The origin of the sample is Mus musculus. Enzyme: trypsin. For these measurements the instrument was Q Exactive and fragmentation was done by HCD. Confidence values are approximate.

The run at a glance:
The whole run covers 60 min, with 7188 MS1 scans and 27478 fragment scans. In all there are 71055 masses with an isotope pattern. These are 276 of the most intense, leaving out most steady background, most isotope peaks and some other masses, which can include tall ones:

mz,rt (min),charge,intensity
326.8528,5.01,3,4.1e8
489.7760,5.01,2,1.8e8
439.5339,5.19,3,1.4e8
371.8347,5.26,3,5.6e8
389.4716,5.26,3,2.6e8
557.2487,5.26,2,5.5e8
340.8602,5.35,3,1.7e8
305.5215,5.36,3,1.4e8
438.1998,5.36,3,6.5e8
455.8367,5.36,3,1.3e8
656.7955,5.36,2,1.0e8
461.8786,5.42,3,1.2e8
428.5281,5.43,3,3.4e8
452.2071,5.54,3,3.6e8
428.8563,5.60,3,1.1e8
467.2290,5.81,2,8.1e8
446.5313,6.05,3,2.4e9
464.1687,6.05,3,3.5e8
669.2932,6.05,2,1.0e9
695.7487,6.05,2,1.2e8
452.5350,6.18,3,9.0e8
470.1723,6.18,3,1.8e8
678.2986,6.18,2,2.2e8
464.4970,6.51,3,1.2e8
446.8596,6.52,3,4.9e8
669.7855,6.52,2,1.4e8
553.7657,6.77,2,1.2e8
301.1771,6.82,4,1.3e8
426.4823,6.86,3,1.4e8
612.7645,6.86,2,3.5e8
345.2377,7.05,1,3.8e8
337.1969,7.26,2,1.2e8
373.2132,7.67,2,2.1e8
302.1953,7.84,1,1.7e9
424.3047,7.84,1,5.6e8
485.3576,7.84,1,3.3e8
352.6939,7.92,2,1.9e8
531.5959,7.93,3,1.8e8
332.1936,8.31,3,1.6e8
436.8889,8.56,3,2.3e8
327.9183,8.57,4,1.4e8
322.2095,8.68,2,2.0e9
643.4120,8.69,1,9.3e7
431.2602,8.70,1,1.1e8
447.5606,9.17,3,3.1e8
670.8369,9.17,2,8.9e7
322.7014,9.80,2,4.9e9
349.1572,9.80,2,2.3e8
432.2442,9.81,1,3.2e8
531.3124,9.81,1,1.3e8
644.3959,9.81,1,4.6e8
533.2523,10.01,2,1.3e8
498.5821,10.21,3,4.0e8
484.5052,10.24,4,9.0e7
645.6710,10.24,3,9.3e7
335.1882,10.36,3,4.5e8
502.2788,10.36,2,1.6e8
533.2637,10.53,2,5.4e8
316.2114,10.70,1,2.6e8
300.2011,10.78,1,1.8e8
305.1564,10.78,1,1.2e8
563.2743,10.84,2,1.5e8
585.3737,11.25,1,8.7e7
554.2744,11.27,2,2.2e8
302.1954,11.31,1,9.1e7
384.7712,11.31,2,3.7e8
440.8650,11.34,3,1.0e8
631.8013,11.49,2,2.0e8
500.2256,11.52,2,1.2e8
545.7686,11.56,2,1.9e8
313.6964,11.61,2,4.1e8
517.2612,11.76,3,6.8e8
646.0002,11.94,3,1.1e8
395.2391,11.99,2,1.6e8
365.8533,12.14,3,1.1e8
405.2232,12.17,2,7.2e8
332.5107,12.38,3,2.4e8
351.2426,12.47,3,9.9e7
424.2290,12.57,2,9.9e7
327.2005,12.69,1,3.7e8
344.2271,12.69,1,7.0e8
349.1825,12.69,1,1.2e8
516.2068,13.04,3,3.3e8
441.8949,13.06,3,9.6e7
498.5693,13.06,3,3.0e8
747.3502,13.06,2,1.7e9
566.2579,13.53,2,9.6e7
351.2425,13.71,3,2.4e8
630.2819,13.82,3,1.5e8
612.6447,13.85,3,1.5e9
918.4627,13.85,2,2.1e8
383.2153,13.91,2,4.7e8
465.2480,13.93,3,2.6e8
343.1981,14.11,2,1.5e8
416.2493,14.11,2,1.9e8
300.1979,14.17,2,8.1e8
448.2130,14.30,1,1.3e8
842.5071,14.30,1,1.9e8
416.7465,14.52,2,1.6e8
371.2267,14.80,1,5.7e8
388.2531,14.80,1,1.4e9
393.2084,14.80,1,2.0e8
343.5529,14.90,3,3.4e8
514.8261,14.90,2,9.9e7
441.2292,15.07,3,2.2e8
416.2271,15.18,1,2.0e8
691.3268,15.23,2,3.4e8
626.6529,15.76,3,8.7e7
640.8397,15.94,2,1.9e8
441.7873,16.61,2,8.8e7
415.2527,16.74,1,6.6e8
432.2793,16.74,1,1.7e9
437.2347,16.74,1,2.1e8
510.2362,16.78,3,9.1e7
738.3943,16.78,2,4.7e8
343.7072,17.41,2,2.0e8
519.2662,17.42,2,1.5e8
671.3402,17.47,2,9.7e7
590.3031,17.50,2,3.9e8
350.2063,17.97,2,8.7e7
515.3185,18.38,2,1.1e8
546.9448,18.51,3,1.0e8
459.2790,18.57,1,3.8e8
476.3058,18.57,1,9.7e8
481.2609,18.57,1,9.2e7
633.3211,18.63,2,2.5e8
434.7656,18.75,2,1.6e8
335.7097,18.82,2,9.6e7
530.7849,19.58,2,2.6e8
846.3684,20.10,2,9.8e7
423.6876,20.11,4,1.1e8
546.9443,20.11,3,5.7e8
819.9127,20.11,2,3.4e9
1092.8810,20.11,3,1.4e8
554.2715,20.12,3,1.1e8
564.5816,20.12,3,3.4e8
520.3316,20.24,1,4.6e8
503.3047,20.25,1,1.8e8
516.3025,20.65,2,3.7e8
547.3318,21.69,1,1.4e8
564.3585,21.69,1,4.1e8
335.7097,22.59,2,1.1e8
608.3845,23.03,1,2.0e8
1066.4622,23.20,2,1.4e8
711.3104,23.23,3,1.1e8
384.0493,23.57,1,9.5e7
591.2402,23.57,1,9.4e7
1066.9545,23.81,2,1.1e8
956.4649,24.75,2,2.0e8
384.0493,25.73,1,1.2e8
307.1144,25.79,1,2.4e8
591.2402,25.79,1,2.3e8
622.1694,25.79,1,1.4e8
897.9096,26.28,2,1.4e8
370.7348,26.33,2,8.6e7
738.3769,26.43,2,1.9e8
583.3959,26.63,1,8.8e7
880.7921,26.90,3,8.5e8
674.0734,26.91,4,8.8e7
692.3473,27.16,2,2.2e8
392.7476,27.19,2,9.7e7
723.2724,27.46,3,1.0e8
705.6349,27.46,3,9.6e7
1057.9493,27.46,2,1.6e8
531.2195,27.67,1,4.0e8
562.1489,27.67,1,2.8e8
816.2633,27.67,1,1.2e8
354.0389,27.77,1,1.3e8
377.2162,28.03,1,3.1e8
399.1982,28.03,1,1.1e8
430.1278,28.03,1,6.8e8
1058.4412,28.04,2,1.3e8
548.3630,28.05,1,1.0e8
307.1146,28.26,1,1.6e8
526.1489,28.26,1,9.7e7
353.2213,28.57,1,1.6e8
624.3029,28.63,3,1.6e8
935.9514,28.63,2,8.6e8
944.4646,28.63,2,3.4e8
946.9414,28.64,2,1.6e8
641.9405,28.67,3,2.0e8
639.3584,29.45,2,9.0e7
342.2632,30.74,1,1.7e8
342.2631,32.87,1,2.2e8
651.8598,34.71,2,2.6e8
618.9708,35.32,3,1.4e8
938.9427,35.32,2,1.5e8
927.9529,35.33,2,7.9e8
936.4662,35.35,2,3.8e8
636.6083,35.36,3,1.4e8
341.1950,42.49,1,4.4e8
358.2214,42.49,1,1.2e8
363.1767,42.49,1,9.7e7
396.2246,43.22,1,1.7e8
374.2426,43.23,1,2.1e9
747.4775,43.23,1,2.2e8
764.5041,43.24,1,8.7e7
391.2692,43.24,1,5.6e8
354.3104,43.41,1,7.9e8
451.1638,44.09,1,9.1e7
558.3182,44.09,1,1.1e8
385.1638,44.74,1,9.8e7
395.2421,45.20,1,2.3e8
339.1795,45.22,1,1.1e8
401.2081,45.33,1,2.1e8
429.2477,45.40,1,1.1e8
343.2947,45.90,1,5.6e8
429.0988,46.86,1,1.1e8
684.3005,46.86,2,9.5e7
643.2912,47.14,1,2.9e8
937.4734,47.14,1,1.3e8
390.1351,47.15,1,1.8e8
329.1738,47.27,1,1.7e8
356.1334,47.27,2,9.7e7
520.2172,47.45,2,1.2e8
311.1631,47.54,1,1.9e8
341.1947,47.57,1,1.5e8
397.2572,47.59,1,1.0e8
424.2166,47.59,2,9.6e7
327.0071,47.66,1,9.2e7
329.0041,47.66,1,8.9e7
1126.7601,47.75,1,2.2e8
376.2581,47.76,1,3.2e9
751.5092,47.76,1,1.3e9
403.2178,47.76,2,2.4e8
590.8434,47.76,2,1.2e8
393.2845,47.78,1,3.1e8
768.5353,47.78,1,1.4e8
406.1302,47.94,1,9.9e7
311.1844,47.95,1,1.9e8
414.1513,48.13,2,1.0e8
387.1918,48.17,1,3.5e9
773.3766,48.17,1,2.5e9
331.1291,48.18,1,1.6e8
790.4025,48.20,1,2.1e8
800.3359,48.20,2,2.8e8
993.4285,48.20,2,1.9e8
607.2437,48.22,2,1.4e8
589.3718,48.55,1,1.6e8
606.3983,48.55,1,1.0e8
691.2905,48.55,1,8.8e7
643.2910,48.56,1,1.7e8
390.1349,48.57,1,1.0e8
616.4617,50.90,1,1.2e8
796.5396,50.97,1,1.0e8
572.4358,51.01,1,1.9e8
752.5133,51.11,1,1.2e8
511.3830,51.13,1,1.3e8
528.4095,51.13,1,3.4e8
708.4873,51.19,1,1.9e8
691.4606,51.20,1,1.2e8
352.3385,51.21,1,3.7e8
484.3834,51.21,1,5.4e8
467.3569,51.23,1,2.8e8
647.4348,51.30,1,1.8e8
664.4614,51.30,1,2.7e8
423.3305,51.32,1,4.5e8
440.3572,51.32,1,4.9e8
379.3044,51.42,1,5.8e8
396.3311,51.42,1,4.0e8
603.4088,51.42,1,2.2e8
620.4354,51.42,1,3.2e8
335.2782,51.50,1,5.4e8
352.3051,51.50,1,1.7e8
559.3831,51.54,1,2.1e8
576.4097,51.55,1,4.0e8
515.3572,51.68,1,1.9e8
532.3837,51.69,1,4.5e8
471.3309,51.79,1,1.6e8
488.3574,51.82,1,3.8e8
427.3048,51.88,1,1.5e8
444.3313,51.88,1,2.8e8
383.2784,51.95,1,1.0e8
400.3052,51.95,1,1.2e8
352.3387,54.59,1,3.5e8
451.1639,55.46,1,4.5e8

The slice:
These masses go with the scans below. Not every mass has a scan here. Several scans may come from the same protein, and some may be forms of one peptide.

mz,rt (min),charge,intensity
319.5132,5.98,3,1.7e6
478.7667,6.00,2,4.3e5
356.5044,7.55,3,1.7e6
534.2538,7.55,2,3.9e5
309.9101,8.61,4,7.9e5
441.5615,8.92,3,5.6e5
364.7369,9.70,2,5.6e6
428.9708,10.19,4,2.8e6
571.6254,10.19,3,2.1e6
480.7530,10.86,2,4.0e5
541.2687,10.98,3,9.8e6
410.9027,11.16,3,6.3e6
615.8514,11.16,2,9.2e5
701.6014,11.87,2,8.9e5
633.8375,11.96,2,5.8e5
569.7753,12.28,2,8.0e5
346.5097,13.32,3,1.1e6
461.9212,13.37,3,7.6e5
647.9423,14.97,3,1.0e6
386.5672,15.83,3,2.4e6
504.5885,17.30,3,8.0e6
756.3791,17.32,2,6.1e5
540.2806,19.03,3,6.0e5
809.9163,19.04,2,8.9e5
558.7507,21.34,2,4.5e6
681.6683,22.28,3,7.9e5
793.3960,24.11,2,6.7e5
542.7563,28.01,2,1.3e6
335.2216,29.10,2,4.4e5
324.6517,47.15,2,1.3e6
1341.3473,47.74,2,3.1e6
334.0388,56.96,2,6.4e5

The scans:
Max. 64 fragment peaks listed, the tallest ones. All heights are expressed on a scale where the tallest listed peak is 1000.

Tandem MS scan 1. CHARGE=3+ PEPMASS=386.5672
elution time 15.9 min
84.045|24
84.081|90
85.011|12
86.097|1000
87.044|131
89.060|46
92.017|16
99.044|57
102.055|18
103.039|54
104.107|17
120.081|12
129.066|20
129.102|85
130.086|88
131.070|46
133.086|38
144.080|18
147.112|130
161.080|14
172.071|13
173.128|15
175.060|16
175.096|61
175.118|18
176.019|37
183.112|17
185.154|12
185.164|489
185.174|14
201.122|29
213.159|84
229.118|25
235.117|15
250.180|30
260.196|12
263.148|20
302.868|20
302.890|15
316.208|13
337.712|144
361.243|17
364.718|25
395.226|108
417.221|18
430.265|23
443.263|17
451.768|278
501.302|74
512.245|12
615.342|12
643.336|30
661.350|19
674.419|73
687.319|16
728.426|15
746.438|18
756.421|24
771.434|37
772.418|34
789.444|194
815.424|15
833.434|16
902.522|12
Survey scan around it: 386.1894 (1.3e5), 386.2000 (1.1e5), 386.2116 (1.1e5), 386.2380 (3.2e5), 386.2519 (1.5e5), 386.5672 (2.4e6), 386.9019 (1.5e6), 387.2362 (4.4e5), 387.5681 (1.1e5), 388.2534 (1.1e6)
Sequences that fit:
1. RVLDELTLAK, probability 85%
Source protein: Keratin, type I cytoskeletal 13 (Krt13, P08730) (or a close relative), a common contaminant
What each peak is: 147.112: y1 | 674.419: y6 | 337.712: y6^2 | 789.444: y7 | 395.226: y7^2 | 902.522: y8 | 451.768: y8^2 | 501.302: y9^2 | 130.086: y1-NH3 | 201.122: y2-NH3 | 771.434: y7-H2O | 772.418: y7-NH3 | 443.263: y8-NH3^2 | 120.081: b2-NH3^2 | 84.045: immonium E-H2O | 84.081: immonium K-NH3 | 86.097: immonium L/I | 102.055: immonium E

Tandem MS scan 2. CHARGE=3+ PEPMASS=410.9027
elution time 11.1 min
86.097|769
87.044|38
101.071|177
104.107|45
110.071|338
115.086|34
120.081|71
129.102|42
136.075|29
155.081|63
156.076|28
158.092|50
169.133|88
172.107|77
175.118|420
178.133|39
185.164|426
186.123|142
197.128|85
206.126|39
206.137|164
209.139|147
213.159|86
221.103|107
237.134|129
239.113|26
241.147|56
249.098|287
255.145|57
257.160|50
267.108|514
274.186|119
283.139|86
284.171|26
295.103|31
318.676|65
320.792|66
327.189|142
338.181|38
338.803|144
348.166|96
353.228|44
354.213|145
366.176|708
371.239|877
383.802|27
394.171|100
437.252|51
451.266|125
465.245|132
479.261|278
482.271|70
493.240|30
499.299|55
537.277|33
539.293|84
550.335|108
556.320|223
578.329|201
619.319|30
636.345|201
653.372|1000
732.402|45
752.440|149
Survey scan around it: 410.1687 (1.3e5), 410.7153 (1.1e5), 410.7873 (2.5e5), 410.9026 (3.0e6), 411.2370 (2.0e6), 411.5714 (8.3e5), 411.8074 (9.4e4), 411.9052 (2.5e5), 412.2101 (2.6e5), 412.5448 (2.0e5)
Sequences that fit:
1. LVEHVPGQPVR, probability 99%
Source protein: Laminin subunit alpha-2 (Lama2, Q60675)
What each peak is: 175.118: y1 | 274.186: y2 | 371.239: y3 | 186.123: y3^2 | 499.299: y4 | 556.320: y5 | 653.372: y6 | 327.189: y6^2 | 752.440: y7 | 213.159: b2 | 479.261: b4 | 578.329: b5 | 732.402: b7 | 158.092: y1-NH3 | 257.160: y2-NH3 | 353.228: y3-H2O | 354.213: y3-NH3 | 482.271: y4-NH3 | 539.293: y5-NH3 | 636.345: y6-NH3 | 318.676: y6-NH3^2 | 185.164: a2 | 451.266: a4 | 550.335: a5 | 155.081: internal PG | 169.133: internal VP-CO | 197.128: internal VP | 209.139: internal HV-CO | 237.134: internal HV | 239.113: internal EH-CO | 249.098: internal EH-H2O | 267.108: internal EH | 283.139: internal PGQ | 348.166: internal VEH-H2O | 366.176: internal VEH | 465.245: internal VEHV | 86.097: immonium L/I | 101.071: immonium Q | 110.071: immonium H

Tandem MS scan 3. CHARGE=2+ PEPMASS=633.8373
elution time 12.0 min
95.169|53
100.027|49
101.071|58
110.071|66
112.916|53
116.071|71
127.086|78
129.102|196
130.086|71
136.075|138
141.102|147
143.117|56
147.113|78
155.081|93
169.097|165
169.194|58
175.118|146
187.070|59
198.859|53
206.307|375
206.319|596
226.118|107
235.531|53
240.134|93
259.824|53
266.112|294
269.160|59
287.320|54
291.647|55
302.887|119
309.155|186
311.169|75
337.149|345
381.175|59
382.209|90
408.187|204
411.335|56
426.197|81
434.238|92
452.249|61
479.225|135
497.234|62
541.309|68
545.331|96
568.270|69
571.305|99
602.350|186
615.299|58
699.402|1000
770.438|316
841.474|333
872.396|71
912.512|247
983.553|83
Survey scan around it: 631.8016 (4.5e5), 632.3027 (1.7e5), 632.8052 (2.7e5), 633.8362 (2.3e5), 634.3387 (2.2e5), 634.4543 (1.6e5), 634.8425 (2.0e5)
Sequences that fit:
1. EGPAAAAPGPSLTK, probability 99%
Source protein: LIM and calponin homology domains-containing protein 1 (Limch1, Q3UH68)
What each peak is: 147.113: y1 | 545.331: y5 | 602.350: y6 | 699.402: y7 | 770.438: y8 | 841.474: y9 | 912.512: y10 | 983.553: y11 | 187.070: b2 | 426.197: b5 | 497.234: b6 | 568.270: b7 | 129.102: y1-H2O | 130.086: y1-NH3 | 266.112: b3-H2O | 337.149: b4-H2O | 408.187: b5-H2O | 479.225: b6-H2O | 127.086: internal GP-CO | 141.102: internal PA-CO | 155.081: internal GP | 169.097: internal PA | 226.118: internal GPA | 240.134: internal PAA | 311.169: internal PAAA | 382.209: internal PAAAA | 452.249: internal PGPSL

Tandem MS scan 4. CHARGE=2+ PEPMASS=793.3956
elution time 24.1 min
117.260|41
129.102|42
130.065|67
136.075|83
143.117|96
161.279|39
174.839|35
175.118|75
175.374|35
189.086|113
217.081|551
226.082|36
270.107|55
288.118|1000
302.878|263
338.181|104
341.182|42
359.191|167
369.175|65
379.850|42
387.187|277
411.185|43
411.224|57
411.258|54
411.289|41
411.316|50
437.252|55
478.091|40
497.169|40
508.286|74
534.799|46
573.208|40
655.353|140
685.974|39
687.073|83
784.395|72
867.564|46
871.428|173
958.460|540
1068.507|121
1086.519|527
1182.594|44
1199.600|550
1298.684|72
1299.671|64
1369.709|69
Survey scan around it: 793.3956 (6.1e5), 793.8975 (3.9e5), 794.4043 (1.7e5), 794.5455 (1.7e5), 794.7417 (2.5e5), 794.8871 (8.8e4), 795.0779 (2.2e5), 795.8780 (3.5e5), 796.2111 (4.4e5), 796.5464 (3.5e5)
Sequences that fit:
1. SEAVLQSSEFAVYR, probability 99%
Source protein: Dystrophin (Dmd, P11531)
What each peak is: 175.118: y1 | 338.181: y2 | 437.252: y3 | 508.286: y4 | 655.353: y5 | 784.395: y6 | 871.428: y7 | 958.460: y8 | 1086.519: y9 | 1199.600: y10 | 1369.709: y12 | 217.081: b2 | 288.118: b3 | 387.187: b4 | 1068.507: y9-H2O | 270.107: b3-H2O | 369.175: b4-H2O | 189.086: a2 | 359.191: a4 | 136.075: immonium Y

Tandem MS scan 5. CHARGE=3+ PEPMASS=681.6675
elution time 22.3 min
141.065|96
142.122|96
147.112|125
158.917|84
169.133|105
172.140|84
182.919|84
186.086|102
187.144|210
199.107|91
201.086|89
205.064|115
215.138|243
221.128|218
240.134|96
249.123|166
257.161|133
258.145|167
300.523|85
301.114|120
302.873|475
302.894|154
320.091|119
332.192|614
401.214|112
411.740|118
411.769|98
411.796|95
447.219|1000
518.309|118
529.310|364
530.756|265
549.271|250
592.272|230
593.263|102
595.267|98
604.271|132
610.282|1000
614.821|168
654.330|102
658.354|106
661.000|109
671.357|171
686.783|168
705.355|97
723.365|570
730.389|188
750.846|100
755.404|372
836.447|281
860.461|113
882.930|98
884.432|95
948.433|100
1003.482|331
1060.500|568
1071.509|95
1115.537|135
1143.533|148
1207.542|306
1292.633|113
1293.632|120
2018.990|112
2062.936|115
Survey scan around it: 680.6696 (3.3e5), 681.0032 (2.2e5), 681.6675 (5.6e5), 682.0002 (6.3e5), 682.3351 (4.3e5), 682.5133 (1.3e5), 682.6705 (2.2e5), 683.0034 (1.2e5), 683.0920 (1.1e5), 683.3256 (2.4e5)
Sequences that fit:
1. ITFRPDSADGM(ox)LLYN(deam)GQK, probability 99%
Source protein: Basement membrane-specific heparan sulfate proteoglycan core protein (Hspg2, Q05793)
What each peak is: 147.112: y1 | 332.192: y3 | 447.219: y4 | 610.282: y5 | 723.365: y6 | 836.447: y7 | 215.138: b2 | 518.309: b4 | 730.389: b6 | 1003.482: b9 | 1060.500: b10 | 530.756: b10^2 | 1207.542: b11 | 604.271: b11^2 | 257.161: y2-H2O | 258.145: y2-NH3 | 1143.533: b11-CH4SO | 595.267: b11-H2O^2 | 187.144: a2 | 186.086: internal GQ | 205.064: internal GM(ox) | 221.128: internal TF-CO | 249.123: internal TF | 301.114: internal N(deam)GQ | 320.091: internal DGM(ox)

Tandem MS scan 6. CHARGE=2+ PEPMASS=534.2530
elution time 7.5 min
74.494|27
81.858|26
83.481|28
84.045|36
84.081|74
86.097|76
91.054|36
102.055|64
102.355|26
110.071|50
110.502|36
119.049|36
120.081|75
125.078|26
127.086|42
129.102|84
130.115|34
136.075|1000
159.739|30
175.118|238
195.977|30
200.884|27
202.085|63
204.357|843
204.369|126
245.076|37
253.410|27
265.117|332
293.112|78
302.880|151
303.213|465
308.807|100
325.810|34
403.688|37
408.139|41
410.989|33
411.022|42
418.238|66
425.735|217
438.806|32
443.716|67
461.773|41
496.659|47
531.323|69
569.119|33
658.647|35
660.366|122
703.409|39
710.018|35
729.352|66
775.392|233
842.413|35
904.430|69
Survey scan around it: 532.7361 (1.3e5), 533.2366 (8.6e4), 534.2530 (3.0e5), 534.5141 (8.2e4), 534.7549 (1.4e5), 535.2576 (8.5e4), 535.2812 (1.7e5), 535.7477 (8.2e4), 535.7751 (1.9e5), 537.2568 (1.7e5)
Sequences that fit:
1. YEDEIN(deam)KR, probability 99%
Source protein: Keratin, type II cytoskeletal 1 (KRT1, P04264, Homo sapiens) (or a close relative), a common contaminant
What each peak is: 175.118: y1 | 303.213: y2 | 418.238: y3 | 531.323: y4 | 660.366: y5 | 775.392: y6 | 904.430: y7 | 293.112: b2 | 408.139: b3 | 443.716: y7-H2O^2 | 265.117: a2 | 245.076: internal ED | 84.045: immonium E-H2O | 84.081: immonium K-NH3 | 86.097: immonium L/I | 102.055: immonium E | 136.075: immonium Y

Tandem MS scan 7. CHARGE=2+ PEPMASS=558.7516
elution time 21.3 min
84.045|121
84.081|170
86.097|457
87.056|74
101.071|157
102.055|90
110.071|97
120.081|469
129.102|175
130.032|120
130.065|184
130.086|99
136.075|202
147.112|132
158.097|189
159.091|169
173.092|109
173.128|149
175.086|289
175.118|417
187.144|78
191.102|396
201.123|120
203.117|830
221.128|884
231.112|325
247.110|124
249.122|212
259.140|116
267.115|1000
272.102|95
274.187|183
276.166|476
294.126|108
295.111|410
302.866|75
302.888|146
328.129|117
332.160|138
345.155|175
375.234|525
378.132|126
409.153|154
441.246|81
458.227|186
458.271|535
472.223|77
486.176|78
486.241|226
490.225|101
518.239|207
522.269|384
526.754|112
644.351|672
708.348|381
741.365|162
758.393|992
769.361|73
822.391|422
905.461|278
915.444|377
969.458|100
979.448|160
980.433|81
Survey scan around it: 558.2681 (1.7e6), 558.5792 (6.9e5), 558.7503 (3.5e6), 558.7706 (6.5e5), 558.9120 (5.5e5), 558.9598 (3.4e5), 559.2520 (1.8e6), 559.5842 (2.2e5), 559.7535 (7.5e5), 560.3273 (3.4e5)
Sequences that fit:
1. M(ox)FNWM(ox)VTR, probability 99%
Source protein: Myosin-6 (Myh6, Q02566) (or a close relative)
What each peak is: 175.118: y1 | 276.166: y2 | 375.234: y3 | 522.269: y4 | 708.348: y5 | 822.391: y6 | 969.458: y7 | 295.111: b2 | 409.153: b3 | 259.140: y2-NH3 | 458.271: y4-CH4SO | 644.351: y5-CH4SO | 758.393: y6-CH4SO | 905.461: y7-CH4SO | 231.112: b2-CH4SO | 345.155: b3-CH4SO | 267.115: a2 | 526.754: prec-CH4SO^2 | 87.056: immonium N | 120.081: immonium F | 159.091: immonium W

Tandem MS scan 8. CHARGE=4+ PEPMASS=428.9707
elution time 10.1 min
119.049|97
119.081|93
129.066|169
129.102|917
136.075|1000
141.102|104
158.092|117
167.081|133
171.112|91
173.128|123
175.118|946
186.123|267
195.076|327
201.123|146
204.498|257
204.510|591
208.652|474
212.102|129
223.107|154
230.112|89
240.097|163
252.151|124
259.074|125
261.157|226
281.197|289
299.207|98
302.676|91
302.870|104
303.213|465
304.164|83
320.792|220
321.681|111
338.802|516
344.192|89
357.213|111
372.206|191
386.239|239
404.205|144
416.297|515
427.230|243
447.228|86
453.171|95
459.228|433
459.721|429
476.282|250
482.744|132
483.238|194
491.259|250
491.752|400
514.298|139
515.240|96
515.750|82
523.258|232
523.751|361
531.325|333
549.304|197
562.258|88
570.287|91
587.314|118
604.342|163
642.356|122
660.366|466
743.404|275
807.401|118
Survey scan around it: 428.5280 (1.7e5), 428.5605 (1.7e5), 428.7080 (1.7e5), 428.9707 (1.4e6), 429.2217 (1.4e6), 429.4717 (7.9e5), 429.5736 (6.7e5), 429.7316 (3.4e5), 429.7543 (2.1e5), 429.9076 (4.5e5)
Sequences that fit:
1. GKLSYTQQM(ox)EDLKR, probability 99%
Source protein: Myosin-6 (Myh6, Q02566)
What each peak is: 175.118: y1 | 303.213: y2 | 416.297: y3 | 208.652: y3^2 | 531.325: y4 | 660.366: y5 | 807.401: y6 | 404.205: y6^2 | 186.123: b2 | 299.207: b3 | 386.239: b4 | 549.304: b5 | 158.092: y1-NH3 | 514.298: y4-NH3 | 642.356: y5-H2O | 321.681: y5-H2O^2 | 743.404: y6-CH4SO | 372.206: y6-CH4SO^2 | 459.228: y7-H2O^2 | 459.721: y7-NH3^2 | 523.258: y8-H2O^2 | 523.751: y8-NH3^2 | 281.197: b3-H2O | 141.102: b3-H2O^2 | 173.128: internal LS-CO | 201.123: internal LS | 212.102: internal TQ-H2O | 230.112: internal TQ | 357.213: internal DLK | 136.075: immonium Y

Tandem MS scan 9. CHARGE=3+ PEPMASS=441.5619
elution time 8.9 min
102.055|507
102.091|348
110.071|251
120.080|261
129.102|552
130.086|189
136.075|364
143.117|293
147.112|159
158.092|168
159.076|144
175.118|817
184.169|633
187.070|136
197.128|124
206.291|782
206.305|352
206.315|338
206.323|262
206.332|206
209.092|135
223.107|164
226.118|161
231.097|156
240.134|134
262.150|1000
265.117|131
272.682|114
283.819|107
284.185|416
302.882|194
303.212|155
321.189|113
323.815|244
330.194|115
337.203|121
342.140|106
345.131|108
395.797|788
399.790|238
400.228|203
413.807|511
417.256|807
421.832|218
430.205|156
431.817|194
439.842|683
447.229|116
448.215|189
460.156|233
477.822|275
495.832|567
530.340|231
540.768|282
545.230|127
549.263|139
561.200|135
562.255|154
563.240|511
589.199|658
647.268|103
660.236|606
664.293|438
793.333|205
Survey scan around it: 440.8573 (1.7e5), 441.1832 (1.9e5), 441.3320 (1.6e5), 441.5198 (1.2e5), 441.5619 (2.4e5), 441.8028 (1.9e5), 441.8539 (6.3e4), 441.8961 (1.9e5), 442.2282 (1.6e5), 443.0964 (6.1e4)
Sequences that fit:
1. NKYE(me)DEINKR, probability 55%
2. NKYED(me)EINKR, probability 30%
The fragments leave the site open.
Source protein: Keratin, type II cytoskeletal 1 (KRT1, P04264, Homo sapiens) (or a close relative), a common contaminant
What each peak is for the first candidate: 175.118: y1 | 303.212: y2 | 417.256: y3 | 530.340: y4 | 330.194: y5^2 | 540.768: y8^2 | 549.263: b4 | 664.293: b5 | 793.333: b6 | 158.092: y1-NH3 | 400.228: y3-NH3 | 321.189: y5-H2O^2 | 226.118: b2-NH3 | 647.268: b5-NH3 | 102.055: immonium E | 136.075: immonium Y

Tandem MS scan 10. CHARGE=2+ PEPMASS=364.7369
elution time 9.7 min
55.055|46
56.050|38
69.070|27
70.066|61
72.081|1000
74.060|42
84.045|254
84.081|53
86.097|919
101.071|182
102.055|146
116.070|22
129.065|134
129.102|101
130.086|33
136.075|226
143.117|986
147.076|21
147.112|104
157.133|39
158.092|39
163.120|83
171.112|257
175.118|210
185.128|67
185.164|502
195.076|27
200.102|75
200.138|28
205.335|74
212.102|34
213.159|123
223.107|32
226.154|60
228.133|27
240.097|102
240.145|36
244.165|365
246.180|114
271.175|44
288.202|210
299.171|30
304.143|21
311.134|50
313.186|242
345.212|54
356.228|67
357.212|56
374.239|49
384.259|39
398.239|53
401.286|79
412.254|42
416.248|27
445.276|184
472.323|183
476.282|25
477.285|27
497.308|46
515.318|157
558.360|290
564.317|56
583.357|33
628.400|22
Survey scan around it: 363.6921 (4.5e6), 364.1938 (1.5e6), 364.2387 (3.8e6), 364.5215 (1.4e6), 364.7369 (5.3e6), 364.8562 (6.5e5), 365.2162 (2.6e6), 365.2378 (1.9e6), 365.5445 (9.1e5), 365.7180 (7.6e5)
Sequences that fit:
1. AVLAQVK, probability 98%
Source protein: Laminin subunit alpha-2 (Lama2, Q60675)
What each peak is: 147.112: y1 | 246.180: y2 | 374.239: y3 | 445.276: y4 | 558.360: y5 | 171.112: b2 | 129.102: y1-H2O | 130.086: y1-NH3 | 356.228: y3-H2O | 357.212: y3-NH3 | 143.117: a2 | 157.133: internal LA-CO | 185.128: internal LA | 185.164: internal VL-CO | 200.102: internal AQ | 200.138: internal QV-CO | 213.159: internal VL | 228.133: internal QV | 299.171: internal AQV | 313.186: internal LAQ | 412.254: internal VLAQ | 72.081: immonium V | 84.045: immonium Q-NH3 | 84.081: immonium K-NH3 | 86.097: immonium L/I | 101.071: immonium Q

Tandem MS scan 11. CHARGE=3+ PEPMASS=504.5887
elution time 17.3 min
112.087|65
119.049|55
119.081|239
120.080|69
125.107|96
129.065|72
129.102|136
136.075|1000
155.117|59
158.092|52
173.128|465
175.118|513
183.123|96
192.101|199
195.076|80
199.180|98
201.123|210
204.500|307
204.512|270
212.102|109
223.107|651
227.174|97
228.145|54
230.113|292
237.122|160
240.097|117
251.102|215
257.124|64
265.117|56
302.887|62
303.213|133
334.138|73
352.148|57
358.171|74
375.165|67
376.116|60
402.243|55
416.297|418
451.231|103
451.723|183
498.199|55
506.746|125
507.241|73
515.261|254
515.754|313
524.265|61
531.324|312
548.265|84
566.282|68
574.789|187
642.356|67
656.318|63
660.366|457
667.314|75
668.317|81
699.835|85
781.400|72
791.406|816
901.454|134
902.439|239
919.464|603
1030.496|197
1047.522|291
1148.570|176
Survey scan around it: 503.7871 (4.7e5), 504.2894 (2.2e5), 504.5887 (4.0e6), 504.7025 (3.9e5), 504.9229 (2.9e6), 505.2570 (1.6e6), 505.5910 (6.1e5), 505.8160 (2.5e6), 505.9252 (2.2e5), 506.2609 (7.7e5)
Relative to scan 8, the neutral mass is about 201.11 Da lighter. Recurring here: scan 8's y1, y2, y3, y4 and y5.
Sequences that fit:
1. LSYTQQMEDLKR, probability 99%
Source protein: Myosin-6 (Myh6, Q02566)
What each peak is: 175.118: y1 | 303.213: y2 | 416.297: y3 | 531.324: y4 | 660.366: y5 | 791.406: y6 | 919.464: y7 | 1047.522: y8 | 524.265: y8^2 | 1148.570: y9 | 574.789: y9^2 | 656.318: y10^2 | 699.835: y11^2 | 201.123: b2 | 158.092: y1-NH3 | 642.356: y5-H2O | 901.454: y7-H2O | 902.439: y7-NH3 | 451.231: y7-H2O^2 | 451.723: y7-NH3^2 | 1030.496: y8-NH3 | 515.261: y8-H2O^2 | 515.754: y8-NH3^2 | 173.128: a2 | 212.102: internal TQ-H2O | 223.107: internal SY-CO | 230.113: internal TQ | 237.122: internal YT-CO | 251.102: internal SY | 257.124: internal QQ | 265.117: internal YT | 334.138: internal SYT-H2O | 352.148: internal SYT | 358.171: internal TQQ | 376.116: internal MED | 112.087: immonium R-NH3 | 136.075: immonium Y

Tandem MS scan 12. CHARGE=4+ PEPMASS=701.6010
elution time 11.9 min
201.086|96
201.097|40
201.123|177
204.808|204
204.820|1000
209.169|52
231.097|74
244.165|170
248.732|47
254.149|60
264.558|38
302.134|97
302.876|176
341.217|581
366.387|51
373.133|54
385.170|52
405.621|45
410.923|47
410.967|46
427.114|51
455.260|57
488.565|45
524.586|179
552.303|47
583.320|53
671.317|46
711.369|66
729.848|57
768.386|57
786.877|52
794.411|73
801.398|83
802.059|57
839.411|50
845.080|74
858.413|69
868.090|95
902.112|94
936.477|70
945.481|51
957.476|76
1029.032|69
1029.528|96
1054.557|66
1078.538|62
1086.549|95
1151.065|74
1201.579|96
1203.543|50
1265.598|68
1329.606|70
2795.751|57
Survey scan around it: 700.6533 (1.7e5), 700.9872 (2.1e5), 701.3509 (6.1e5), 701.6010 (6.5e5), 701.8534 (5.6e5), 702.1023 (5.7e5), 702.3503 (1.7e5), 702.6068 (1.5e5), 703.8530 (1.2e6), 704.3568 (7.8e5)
Sequences that fit:
1. VTAETEN(deam)GKTVTIKEDQVM(ox)QQNPPK picked at isotope +1, probability 90%
Source protein: Myosin-6 (Myh6, Q02566)
What each peak is: 244.165: y2 | 341.217: y3 | 455.260: y4 | 583.320: y5 | 711.369: y6 | 858.413: y7 | 957.476: y8 | 1329.606: y11 | 936.477: y16^2 | 1029.032: y18^2 | 1086.549: y19^2 | 1151.065: y20^2 | 801.398: y21^3 | 868.090: y23^3 | 201.123: b2 | 794.411: y7-CH4SO | 254.149: b3-H2O | 302.134: internal TAE | 373.133: internal EDQ | 1029.528: y18^2 M+1

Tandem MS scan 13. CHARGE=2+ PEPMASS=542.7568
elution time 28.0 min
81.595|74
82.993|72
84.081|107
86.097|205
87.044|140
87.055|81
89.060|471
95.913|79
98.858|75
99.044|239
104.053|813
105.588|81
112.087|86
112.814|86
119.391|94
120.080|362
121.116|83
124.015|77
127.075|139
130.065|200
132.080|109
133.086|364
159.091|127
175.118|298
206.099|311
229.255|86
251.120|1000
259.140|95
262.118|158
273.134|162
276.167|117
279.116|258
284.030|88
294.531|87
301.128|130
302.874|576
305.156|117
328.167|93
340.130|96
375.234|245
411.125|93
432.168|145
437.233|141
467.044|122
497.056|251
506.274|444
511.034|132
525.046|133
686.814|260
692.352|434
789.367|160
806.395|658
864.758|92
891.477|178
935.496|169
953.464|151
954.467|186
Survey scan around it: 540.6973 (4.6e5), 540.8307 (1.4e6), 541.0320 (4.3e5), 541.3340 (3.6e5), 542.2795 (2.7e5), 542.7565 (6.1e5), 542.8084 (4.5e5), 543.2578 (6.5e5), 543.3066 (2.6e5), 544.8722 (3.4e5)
Against scan 7, this peptide measures about 31.99 Da lighter. The peaks in common include scan 7's y1, y2 and y3.
Sequences that fit:
1. MFNWMVTR, probability 99%
Source protein: Myosin-6 (Myh6, Q02566) (or a close relative)
What each peak is: 175.118: y1 | 276.167: y2 | 375.234: y3 | 506.274: y4 | 692.352: y5 | 806.395: y6 | 953.464: y7 | 279.116: b2 | 259.140: y2-NH3 | 789.367: y6-NH3 | 251.120: a2 | 262.118: internal FN | 273.134: internal NW-CO | 301.128: internal NW | 432.168: internal NWM | 87.055: immonium N | 104.053: immonium M | 112.087: immonium R-NH3 | 120.080: immonium F | 159.091: immonium W

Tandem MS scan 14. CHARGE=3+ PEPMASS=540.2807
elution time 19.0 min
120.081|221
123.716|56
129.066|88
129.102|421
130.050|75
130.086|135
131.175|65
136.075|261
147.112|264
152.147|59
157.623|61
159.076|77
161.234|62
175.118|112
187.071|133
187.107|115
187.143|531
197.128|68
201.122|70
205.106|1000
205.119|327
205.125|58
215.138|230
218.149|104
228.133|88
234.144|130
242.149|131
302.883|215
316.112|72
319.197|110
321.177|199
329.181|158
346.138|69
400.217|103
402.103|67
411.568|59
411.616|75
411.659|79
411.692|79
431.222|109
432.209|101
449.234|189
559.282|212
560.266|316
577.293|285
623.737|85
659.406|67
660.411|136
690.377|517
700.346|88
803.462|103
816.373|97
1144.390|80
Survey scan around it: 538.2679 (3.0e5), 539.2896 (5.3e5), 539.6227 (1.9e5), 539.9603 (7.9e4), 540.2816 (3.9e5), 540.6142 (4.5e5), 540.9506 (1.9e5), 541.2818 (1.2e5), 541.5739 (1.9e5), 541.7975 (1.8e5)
Sequences that fit:
1. TLNATGEEIIQQSSK, probability 99%
Source protein: Dystrophin (Dmd, P11531)
What each peak is: 147.112: y1 | 234.144: y2 | 321.177: y3 | 449.234: y4 | 577.293: y5 | 690.377: y6 | 803.462: y7 | 215.138: b2 | 329.181: b3 | 400.217: b4 | 816.373: b8 | 129.102: y1-H2O | 130.086: y1-NH3 | 431.222: y4-H2O | 432.209: y4-NH3 | 559.282: y5-H2O | 560.266: y5-NH3 | 197.128: b2-H2O | 187.143: a2 | 159.076: internal TG | 187.071: internal GE | 228.133: internal LN | 242.149: internal IQ | 316.112: internal GEE

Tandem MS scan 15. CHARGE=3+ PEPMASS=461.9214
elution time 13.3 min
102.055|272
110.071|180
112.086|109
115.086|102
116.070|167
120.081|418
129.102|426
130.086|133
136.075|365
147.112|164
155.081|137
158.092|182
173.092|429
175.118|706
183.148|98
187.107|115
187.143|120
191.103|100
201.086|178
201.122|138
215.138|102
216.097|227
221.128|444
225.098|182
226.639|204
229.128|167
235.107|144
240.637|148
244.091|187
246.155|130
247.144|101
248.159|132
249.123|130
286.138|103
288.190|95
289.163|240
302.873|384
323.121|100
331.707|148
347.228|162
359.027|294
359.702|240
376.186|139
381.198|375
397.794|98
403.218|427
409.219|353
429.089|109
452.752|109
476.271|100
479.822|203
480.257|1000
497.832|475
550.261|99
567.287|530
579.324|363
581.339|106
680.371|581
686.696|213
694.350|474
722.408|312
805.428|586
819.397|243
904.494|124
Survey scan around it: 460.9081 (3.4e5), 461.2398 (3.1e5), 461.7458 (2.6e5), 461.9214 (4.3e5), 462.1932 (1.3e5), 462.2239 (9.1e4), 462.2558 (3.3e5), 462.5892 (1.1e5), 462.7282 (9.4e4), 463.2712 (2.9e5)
Sequences that fit:
1. SHRVPLDVAYAR, probability 99%
Source protein: Plectin (Plec, Q9QXS1)
What each peak is: 175.118: y1 | 246.155: y2 | 409.219: y3 | 480.257: y4 | 579.324: y5 | 694.350: y6 | 225.098: b2 | 381.198: b3 | 191.103: b3^2 | 240.637: b4^2 | 289.163: b5^2 | 805.428: b7 | 403.218: b7^2 | 904.494: b8 | 452.752: b8^2 | 158.092: y1-NH3 | 229.128: y2-NH3 | 286.138: internal DVA | 110.071: immonium H | 112.086: immonium R-NH3 | 136.075: immonium Y

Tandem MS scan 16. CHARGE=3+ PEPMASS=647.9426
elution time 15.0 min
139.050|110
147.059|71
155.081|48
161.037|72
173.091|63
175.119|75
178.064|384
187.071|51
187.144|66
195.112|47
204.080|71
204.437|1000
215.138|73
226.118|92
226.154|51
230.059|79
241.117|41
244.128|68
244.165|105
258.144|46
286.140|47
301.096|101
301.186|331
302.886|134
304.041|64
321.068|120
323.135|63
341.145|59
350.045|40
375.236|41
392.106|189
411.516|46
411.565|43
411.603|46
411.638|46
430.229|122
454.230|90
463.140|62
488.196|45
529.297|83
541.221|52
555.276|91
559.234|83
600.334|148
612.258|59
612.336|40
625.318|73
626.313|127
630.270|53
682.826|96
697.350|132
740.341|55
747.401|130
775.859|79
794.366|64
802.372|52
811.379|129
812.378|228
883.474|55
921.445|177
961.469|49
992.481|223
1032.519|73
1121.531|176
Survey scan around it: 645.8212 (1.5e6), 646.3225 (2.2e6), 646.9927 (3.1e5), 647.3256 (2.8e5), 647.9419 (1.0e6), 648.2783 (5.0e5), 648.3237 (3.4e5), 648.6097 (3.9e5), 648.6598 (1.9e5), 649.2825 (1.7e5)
Sequences that fit:
1. C(cam)C(cam)AADDKEAC(pam)FAVEGPK, probability 90%
Source protein: Albumin (ALB, P02769, Bos taurus), a common contaminant
What each peak is: 244.165: y2 | 301.186: y3 | 430.229: y4 | 529.297: y5 | 600.334: y6 | 747.401: y7 | 921.445: y8 | 992.481: y9 | 1121.531: y10 | 625.318: y11^2 | 682.826: y12^2 | 740.341: y13^2 | 775.859: y14^2 | 811.379: y15^2 | 321.068: b2 | 392.106: b3 | 463.140: b4 | 226.154: y2-H2O | 802.372: y15-H2O^2 | 286.140: internal VEG | 488.196: internal DDKE

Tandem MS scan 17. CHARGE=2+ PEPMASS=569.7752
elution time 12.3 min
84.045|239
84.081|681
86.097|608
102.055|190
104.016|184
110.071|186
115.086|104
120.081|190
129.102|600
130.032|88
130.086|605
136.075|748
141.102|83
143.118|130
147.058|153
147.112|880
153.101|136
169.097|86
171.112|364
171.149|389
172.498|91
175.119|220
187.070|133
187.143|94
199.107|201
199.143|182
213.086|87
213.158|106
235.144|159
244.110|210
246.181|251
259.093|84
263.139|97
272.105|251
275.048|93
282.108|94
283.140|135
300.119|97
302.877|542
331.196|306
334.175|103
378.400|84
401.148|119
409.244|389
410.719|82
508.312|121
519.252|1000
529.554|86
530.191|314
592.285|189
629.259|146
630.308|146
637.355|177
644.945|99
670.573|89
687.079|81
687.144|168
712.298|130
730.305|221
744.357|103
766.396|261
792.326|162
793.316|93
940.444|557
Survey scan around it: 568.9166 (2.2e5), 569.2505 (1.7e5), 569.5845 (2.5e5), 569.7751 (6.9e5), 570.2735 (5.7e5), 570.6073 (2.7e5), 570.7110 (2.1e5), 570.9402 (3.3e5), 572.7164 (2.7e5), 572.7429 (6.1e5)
Sequences that fit:
1. TPC(pam)EEVYVK, probability 90%
Source protein: Filamin-C (Flnc, Q8VHX6)
What each peak is: 147.112: y1 | 246.181: y2 | 409.244: y3 | 508.312: y4 | 637.355: y5 | 766.396: y6 | 940.444: y7 | 519.252: y8^2 | 199.107: b2 | 730.305: b6 | 129.102: y1-H2O | 130.086: y1-NH3 | 712.298: b6-H2O | 171.112: a2 | 401.148: internal PC(pam)E | 530.191: internal PC(pam)EE | 629.259: internal PC(pam)EEV | 792.326: internal PC(pam)EEVY | 84.045: immonium E-H2O | 84.081: immonium K-NH3 | 102.055: immonium E | 136.075: immonium Y

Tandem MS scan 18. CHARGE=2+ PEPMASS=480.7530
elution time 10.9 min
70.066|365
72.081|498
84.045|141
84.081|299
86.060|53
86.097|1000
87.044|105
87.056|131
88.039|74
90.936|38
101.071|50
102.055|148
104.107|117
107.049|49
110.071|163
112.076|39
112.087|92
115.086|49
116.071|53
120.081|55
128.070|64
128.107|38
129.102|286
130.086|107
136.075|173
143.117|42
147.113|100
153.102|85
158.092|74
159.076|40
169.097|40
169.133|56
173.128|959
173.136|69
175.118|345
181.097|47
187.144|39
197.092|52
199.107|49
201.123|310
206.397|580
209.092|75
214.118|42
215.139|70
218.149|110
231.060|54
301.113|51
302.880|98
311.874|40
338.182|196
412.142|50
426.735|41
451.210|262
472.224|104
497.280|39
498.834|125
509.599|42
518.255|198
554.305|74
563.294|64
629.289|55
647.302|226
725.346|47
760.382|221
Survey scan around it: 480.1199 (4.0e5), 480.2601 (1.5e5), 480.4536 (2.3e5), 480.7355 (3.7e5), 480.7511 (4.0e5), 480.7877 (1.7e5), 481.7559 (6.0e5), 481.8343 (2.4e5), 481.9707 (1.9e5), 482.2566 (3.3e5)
Sequences that fit:
1. SLLEGQDAK, probability 98%
Source protein: Keratin, type I cytoskeletal 13 (Krt13, P08730) (or a close relative), a common contaminant
What each peak is: 147.113: y1 | 218.149: y2 | 518.255: y5 | 647.302: y6 | 760.382: y7 | 201.123: b2 | 129.102: y1-H2O | 130.086: y1-NH3 | 629.289: y6-H2O | 725.346: b7-H2O | 173.128: a2 | 301.113: internal GQD | 84.045: immonium E-H2O | 84.081: immonium K-NH3 | 86.097: immonium L/I | 88.039: immonium D | 101.071: immonium Q | 102.055: immonium E

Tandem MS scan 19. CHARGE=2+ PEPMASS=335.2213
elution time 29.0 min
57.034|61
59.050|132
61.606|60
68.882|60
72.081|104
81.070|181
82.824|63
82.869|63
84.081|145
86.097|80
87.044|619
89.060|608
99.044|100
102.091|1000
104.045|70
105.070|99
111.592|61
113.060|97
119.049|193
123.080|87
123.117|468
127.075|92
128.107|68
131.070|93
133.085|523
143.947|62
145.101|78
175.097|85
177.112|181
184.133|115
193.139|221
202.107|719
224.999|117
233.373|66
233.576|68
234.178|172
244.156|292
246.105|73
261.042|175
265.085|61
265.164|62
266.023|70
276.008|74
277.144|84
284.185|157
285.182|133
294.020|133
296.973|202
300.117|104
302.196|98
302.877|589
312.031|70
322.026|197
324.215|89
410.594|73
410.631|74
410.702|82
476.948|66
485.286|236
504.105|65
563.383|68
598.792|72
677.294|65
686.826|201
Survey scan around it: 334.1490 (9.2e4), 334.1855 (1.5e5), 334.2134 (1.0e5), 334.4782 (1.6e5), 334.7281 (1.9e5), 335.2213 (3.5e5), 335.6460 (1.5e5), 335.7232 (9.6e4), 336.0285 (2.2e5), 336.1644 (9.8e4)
Sequences that fit: unidentified

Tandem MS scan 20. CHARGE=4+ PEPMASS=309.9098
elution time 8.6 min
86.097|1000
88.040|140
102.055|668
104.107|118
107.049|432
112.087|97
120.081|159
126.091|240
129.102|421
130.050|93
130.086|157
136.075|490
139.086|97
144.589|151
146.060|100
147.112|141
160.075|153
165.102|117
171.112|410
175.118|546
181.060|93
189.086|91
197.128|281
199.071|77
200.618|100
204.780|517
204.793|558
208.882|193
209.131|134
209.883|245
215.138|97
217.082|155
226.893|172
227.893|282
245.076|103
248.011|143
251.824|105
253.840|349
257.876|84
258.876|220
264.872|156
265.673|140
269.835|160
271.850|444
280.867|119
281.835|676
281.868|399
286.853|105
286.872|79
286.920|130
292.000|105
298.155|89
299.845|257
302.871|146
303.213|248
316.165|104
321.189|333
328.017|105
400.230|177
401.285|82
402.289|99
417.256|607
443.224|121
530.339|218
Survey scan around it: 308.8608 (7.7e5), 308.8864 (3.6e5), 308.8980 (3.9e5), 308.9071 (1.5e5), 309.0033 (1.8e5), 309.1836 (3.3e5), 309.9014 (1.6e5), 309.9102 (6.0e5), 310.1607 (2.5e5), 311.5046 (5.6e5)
Sequences that fit:
1. (ac)-KYEDEINKR, probability 80%
Source protein: Keratin, type II cytoskeletal 1 (KRT1, P04264, Homo sapiens) (or a close relative), a common contaminant, if the peptide is right
What each peak is: 175.118: y1 | 303.213: y2 | 417.256: y3 | 209.131: y3^2 | 530.339: y4 | 265.673: y4^2 | 171.112: b1 | 400.230: y3-NH3 | 200.618: y3-NH3^2 | 321.189: y5-H2O^2 | 443.224: y7-H2O^2 | 316.165: b2-H2O | 86.097: immonium L/I | 88.040: immonium D | 102.055: immonium E | 112.087: immonium R-NH3 | 136.075: immonium Y

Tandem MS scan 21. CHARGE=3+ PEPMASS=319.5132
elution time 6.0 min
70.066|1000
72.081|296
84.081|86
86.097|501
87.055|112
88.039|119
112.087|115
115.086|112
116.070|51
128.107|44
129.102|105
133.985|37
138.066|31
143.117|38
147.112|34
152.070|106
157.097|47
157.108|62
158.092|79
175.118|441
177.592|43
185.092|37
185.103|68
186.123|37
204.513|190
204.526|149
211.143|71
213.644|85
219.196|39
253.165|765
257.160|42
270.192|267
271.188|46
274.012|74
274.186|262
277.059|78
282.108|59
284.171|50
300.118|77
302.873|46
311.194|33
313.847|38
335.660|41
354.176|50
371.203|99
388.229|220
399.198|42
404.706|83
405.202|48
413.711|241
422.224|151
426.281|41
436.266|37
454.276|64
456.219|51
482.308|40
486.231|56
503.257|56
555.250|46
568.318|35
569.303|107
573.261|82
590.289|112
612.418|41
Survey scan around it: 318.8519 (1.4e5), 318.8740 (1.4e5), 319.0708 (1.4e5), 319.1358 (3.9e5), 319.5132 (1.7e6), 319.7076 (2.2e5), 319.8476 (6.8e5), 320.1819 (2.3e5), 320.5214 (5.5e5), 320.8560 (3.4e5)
Sequences that fit:
1. LRPSDNVR, probability 99%
Source protein: a variant or close relative of Obscurin (Obscn, A2AAJ9)
What each peak is: 175.118: y1 | 274.186: y2 | 388.229: y3 | 503.257: y4 | 590.289: y5 | 422.224: y7^2 | 270.192: b2 | 454.276: b4 | 569.303: b5 | 157.108: y1-H2O | 158.092: y1-NH3 | 257.160: y2-NH3 | 371.203: y3-NH3 | 486.231: y4-NH3 | 573.261: y5-NH3 | 335.660: y6-NH3^2 | 413.711: y7-NH3^2 | 253.165: b2-NH3 | 436.266: b4-H2O | 426.281: a4 | 157.097: internal PS-CO | 185.092: internal PS | 282.108: internal PSD-H2O | 300.118: internal PSD | 456.219: internal RPSD | 70.066: immonium P | 72.081: immonium V | 86.097: immonium L/I | 87.055: immonium N | 88.039: immonium D | 112.087: immonium R-NH3

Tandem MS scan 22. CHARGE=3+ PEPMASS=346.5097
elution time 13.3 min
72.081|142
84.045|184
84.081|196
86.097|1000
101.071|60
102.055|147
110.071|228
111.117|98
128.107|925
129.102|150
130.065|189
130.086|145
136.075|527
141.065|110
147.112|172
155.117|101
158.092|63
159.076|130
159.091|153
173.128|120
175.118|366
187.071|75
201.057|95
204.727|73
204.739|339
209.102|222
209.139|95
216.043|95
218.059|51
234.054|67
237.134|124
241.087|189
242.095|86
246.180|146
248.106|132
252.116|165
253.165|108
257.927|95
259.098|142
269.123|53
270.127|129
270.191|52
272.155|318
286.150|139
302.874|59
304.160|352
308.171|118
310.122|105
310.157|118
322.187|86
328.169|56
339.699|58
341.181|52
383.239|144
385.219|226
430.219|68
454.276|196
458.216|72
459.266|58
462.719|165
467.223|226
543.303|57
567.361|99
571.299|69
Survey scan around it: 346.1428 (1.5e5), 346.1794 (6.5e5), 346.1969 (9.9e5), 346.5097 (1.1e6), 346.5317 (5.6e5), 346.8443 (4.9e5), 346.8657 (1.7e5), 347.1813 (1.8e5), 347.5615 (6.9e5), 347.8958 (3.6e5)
Sequences that fit:
1. IRDWYQ(deam)R, probability 99%
Source protein: Keratin, type I cytoskeletal 16 (KRT16, P08779, Homo sapiens) (or a close relative), a common contaminant
What each peak is: 175.118: y1 | 304.160: y2 | 467.223: y3 | 462.719: y6^2 | 270.191: b2 | 385.219: b3 | 571.299: b4 | 286.150: b4^2 | 158.092: y1-NH3 | 253.165: b2-NH3 | 543.303: a4 | 458.216: internal RDW | 86.097: immonium L/I | 136.075: immonium Y | 159.091: immonium W

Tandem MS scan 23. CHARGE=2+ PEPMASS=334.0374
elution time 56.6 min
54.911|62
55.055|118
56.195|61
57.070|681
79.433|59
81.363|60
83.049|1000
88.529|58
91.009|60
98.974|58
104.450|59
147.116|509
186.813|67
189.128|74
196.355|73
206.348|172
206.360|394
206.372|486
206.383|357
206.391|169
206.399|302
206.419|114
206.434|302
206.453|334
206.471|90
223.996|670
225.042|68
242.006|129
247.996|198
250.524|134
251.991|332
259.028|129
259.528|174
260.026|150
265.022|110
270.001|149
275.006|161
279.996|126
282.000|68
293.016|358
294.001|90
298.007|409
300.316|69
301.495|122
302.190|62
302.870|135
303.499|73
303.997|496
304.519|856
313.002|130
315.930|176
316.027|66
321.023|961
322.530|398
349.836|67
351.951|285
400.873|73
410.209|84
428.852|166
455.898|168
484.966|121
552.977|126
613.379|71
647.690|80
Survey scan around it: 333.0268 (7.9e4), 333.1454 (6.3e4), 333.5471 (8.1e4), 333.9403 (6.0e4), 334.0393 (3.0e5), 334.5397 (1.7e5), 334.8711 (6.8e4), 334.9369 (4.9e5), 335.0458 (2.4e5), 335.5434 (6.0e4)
Sequences that fit: not identified

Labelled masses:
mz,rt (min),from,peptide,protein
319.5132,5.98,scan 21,LRPSDNVR,a variant or close relative of Obscn
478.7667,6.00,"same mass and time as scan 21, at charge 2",LRPSDNVR,a variant or close relative of Obscn
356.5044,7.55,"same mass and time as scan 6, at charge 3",YEDEIN(deam)KR,"KRT1 of Homo sapiens (or a close relative), a contaminant"
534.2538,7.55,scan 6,YEDEIN(deam)KR,"KRT1 of Homo sapiens (or a close relative), a contaminant"
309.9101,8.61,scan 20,(ac)-KYEDEINKR (uncertain),"KRT1 of Homo sapiens (or a close relative), a contaminant, if the peptide is right"
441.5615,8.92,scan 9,NKYE(me)DEINKR (site uncertain),"KRT1 of Homo sapiens (or a close relative), a contaminant"
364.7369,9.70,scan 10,AVLAQVK,Lama2
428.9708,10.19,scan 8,GKLSYTQQM(ox)EDLKR,Myh6
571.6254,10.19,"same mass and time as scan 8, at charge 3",GKLSYTQQM(ox)EDLKR,Myh6
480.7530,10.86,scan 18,SLLEGQDAK,"Krt13 (or a close relative), a contaminant"
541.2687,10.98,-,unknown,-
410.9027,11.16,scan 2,LVEHVPGQPVR,Lama2
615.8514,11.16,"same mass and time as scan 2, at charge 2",LVEHVPGQPVR,Lama2
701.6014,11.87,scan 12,VTAETEN(deam)GKTVTIKEDQVM(ox)QQNPPK picked at isotope +1,Myh6
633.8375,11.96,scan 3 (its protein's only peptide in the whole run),EGPAAAAPGPSLTK,Limch1 (rests on one peptide)
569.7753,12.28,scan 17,TPC(pam)EEVYVK,Flnc
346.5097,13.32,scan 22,IRDWYQ(deam)R,"KRT16 of Homo sapiens (or a close relative), a contaminant"
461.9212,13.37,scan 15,SHRVPLDVAYAR,Plec
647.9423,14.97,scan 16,C(cam)C(cam)AADDKEAC(pam)FAVEGPK,"ALB of Bos taurus, a contaminant"
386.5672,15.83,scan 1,RVLDELTLAK,"Krt13 (or a close relative), a contaminant"
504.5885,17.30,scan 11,LSYTQQMEDLKR,Myh6
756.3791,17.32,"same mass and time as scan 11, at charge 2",LSYTQQMEDLKR,Myh6
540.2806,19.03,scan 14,TLNATGEEIIQQSSK,Dmd
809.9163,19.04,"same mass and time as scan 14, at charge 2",TLNATGEEIIQQSSK,Dmd
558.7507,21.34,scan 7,M(ox)FNWM(ox)VTR,Myh6 (or a close relative)
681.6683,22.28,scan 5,ITFRPDSADGM(ox)LLYN(deam)GQK,Hspg2
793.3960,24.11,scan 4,SEAVLQSSEFAVYR,Dmd
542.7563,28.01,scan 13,MFNWMVTR,Myh6 (or a close relative)
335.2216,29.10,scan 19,unknown,-
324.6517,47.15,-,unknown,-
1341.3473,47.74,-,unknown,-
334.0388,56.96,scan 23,unknown,-

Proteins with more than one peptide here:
- Scans 1 and 18: 2 peptides of Keratin, type I cytoskeletal 13 (Krt13, P08730), a common contaminant. These scans cover residues 205-214 and 399-407 of its 437 residues.
- Scans 2 and 10: 2 peptides of Laminin subunit alpha-2 (Lama2, Q60675). These scans cover residues 65-75 and 2046-2052 of its 3118 residues.
- Scans 4 and 14: 2 peptides of Dystrophin (Dmd, P11531). These scans cover residues 740-753 and 2163-2177 of its 3678 residues.
- Scans 6 and 9: 2 peptides of Keratin, type II cytoskeletal 1 (KRT1, P04264, Homo sapiens), a common contaminant. These scans cover residues 268-277 of its 644 residues. Each could also come from a close relative. Scan 20 may belong here too.
- Scans 7, 8, 11, 12 and 13: 4 peptides of Myosin-6 (Myh6, Q02566). These scans cover residues 59-83, 436-443 and 1306-1319 of its 1938 residues. 1 of the peptides could also come from a close relative.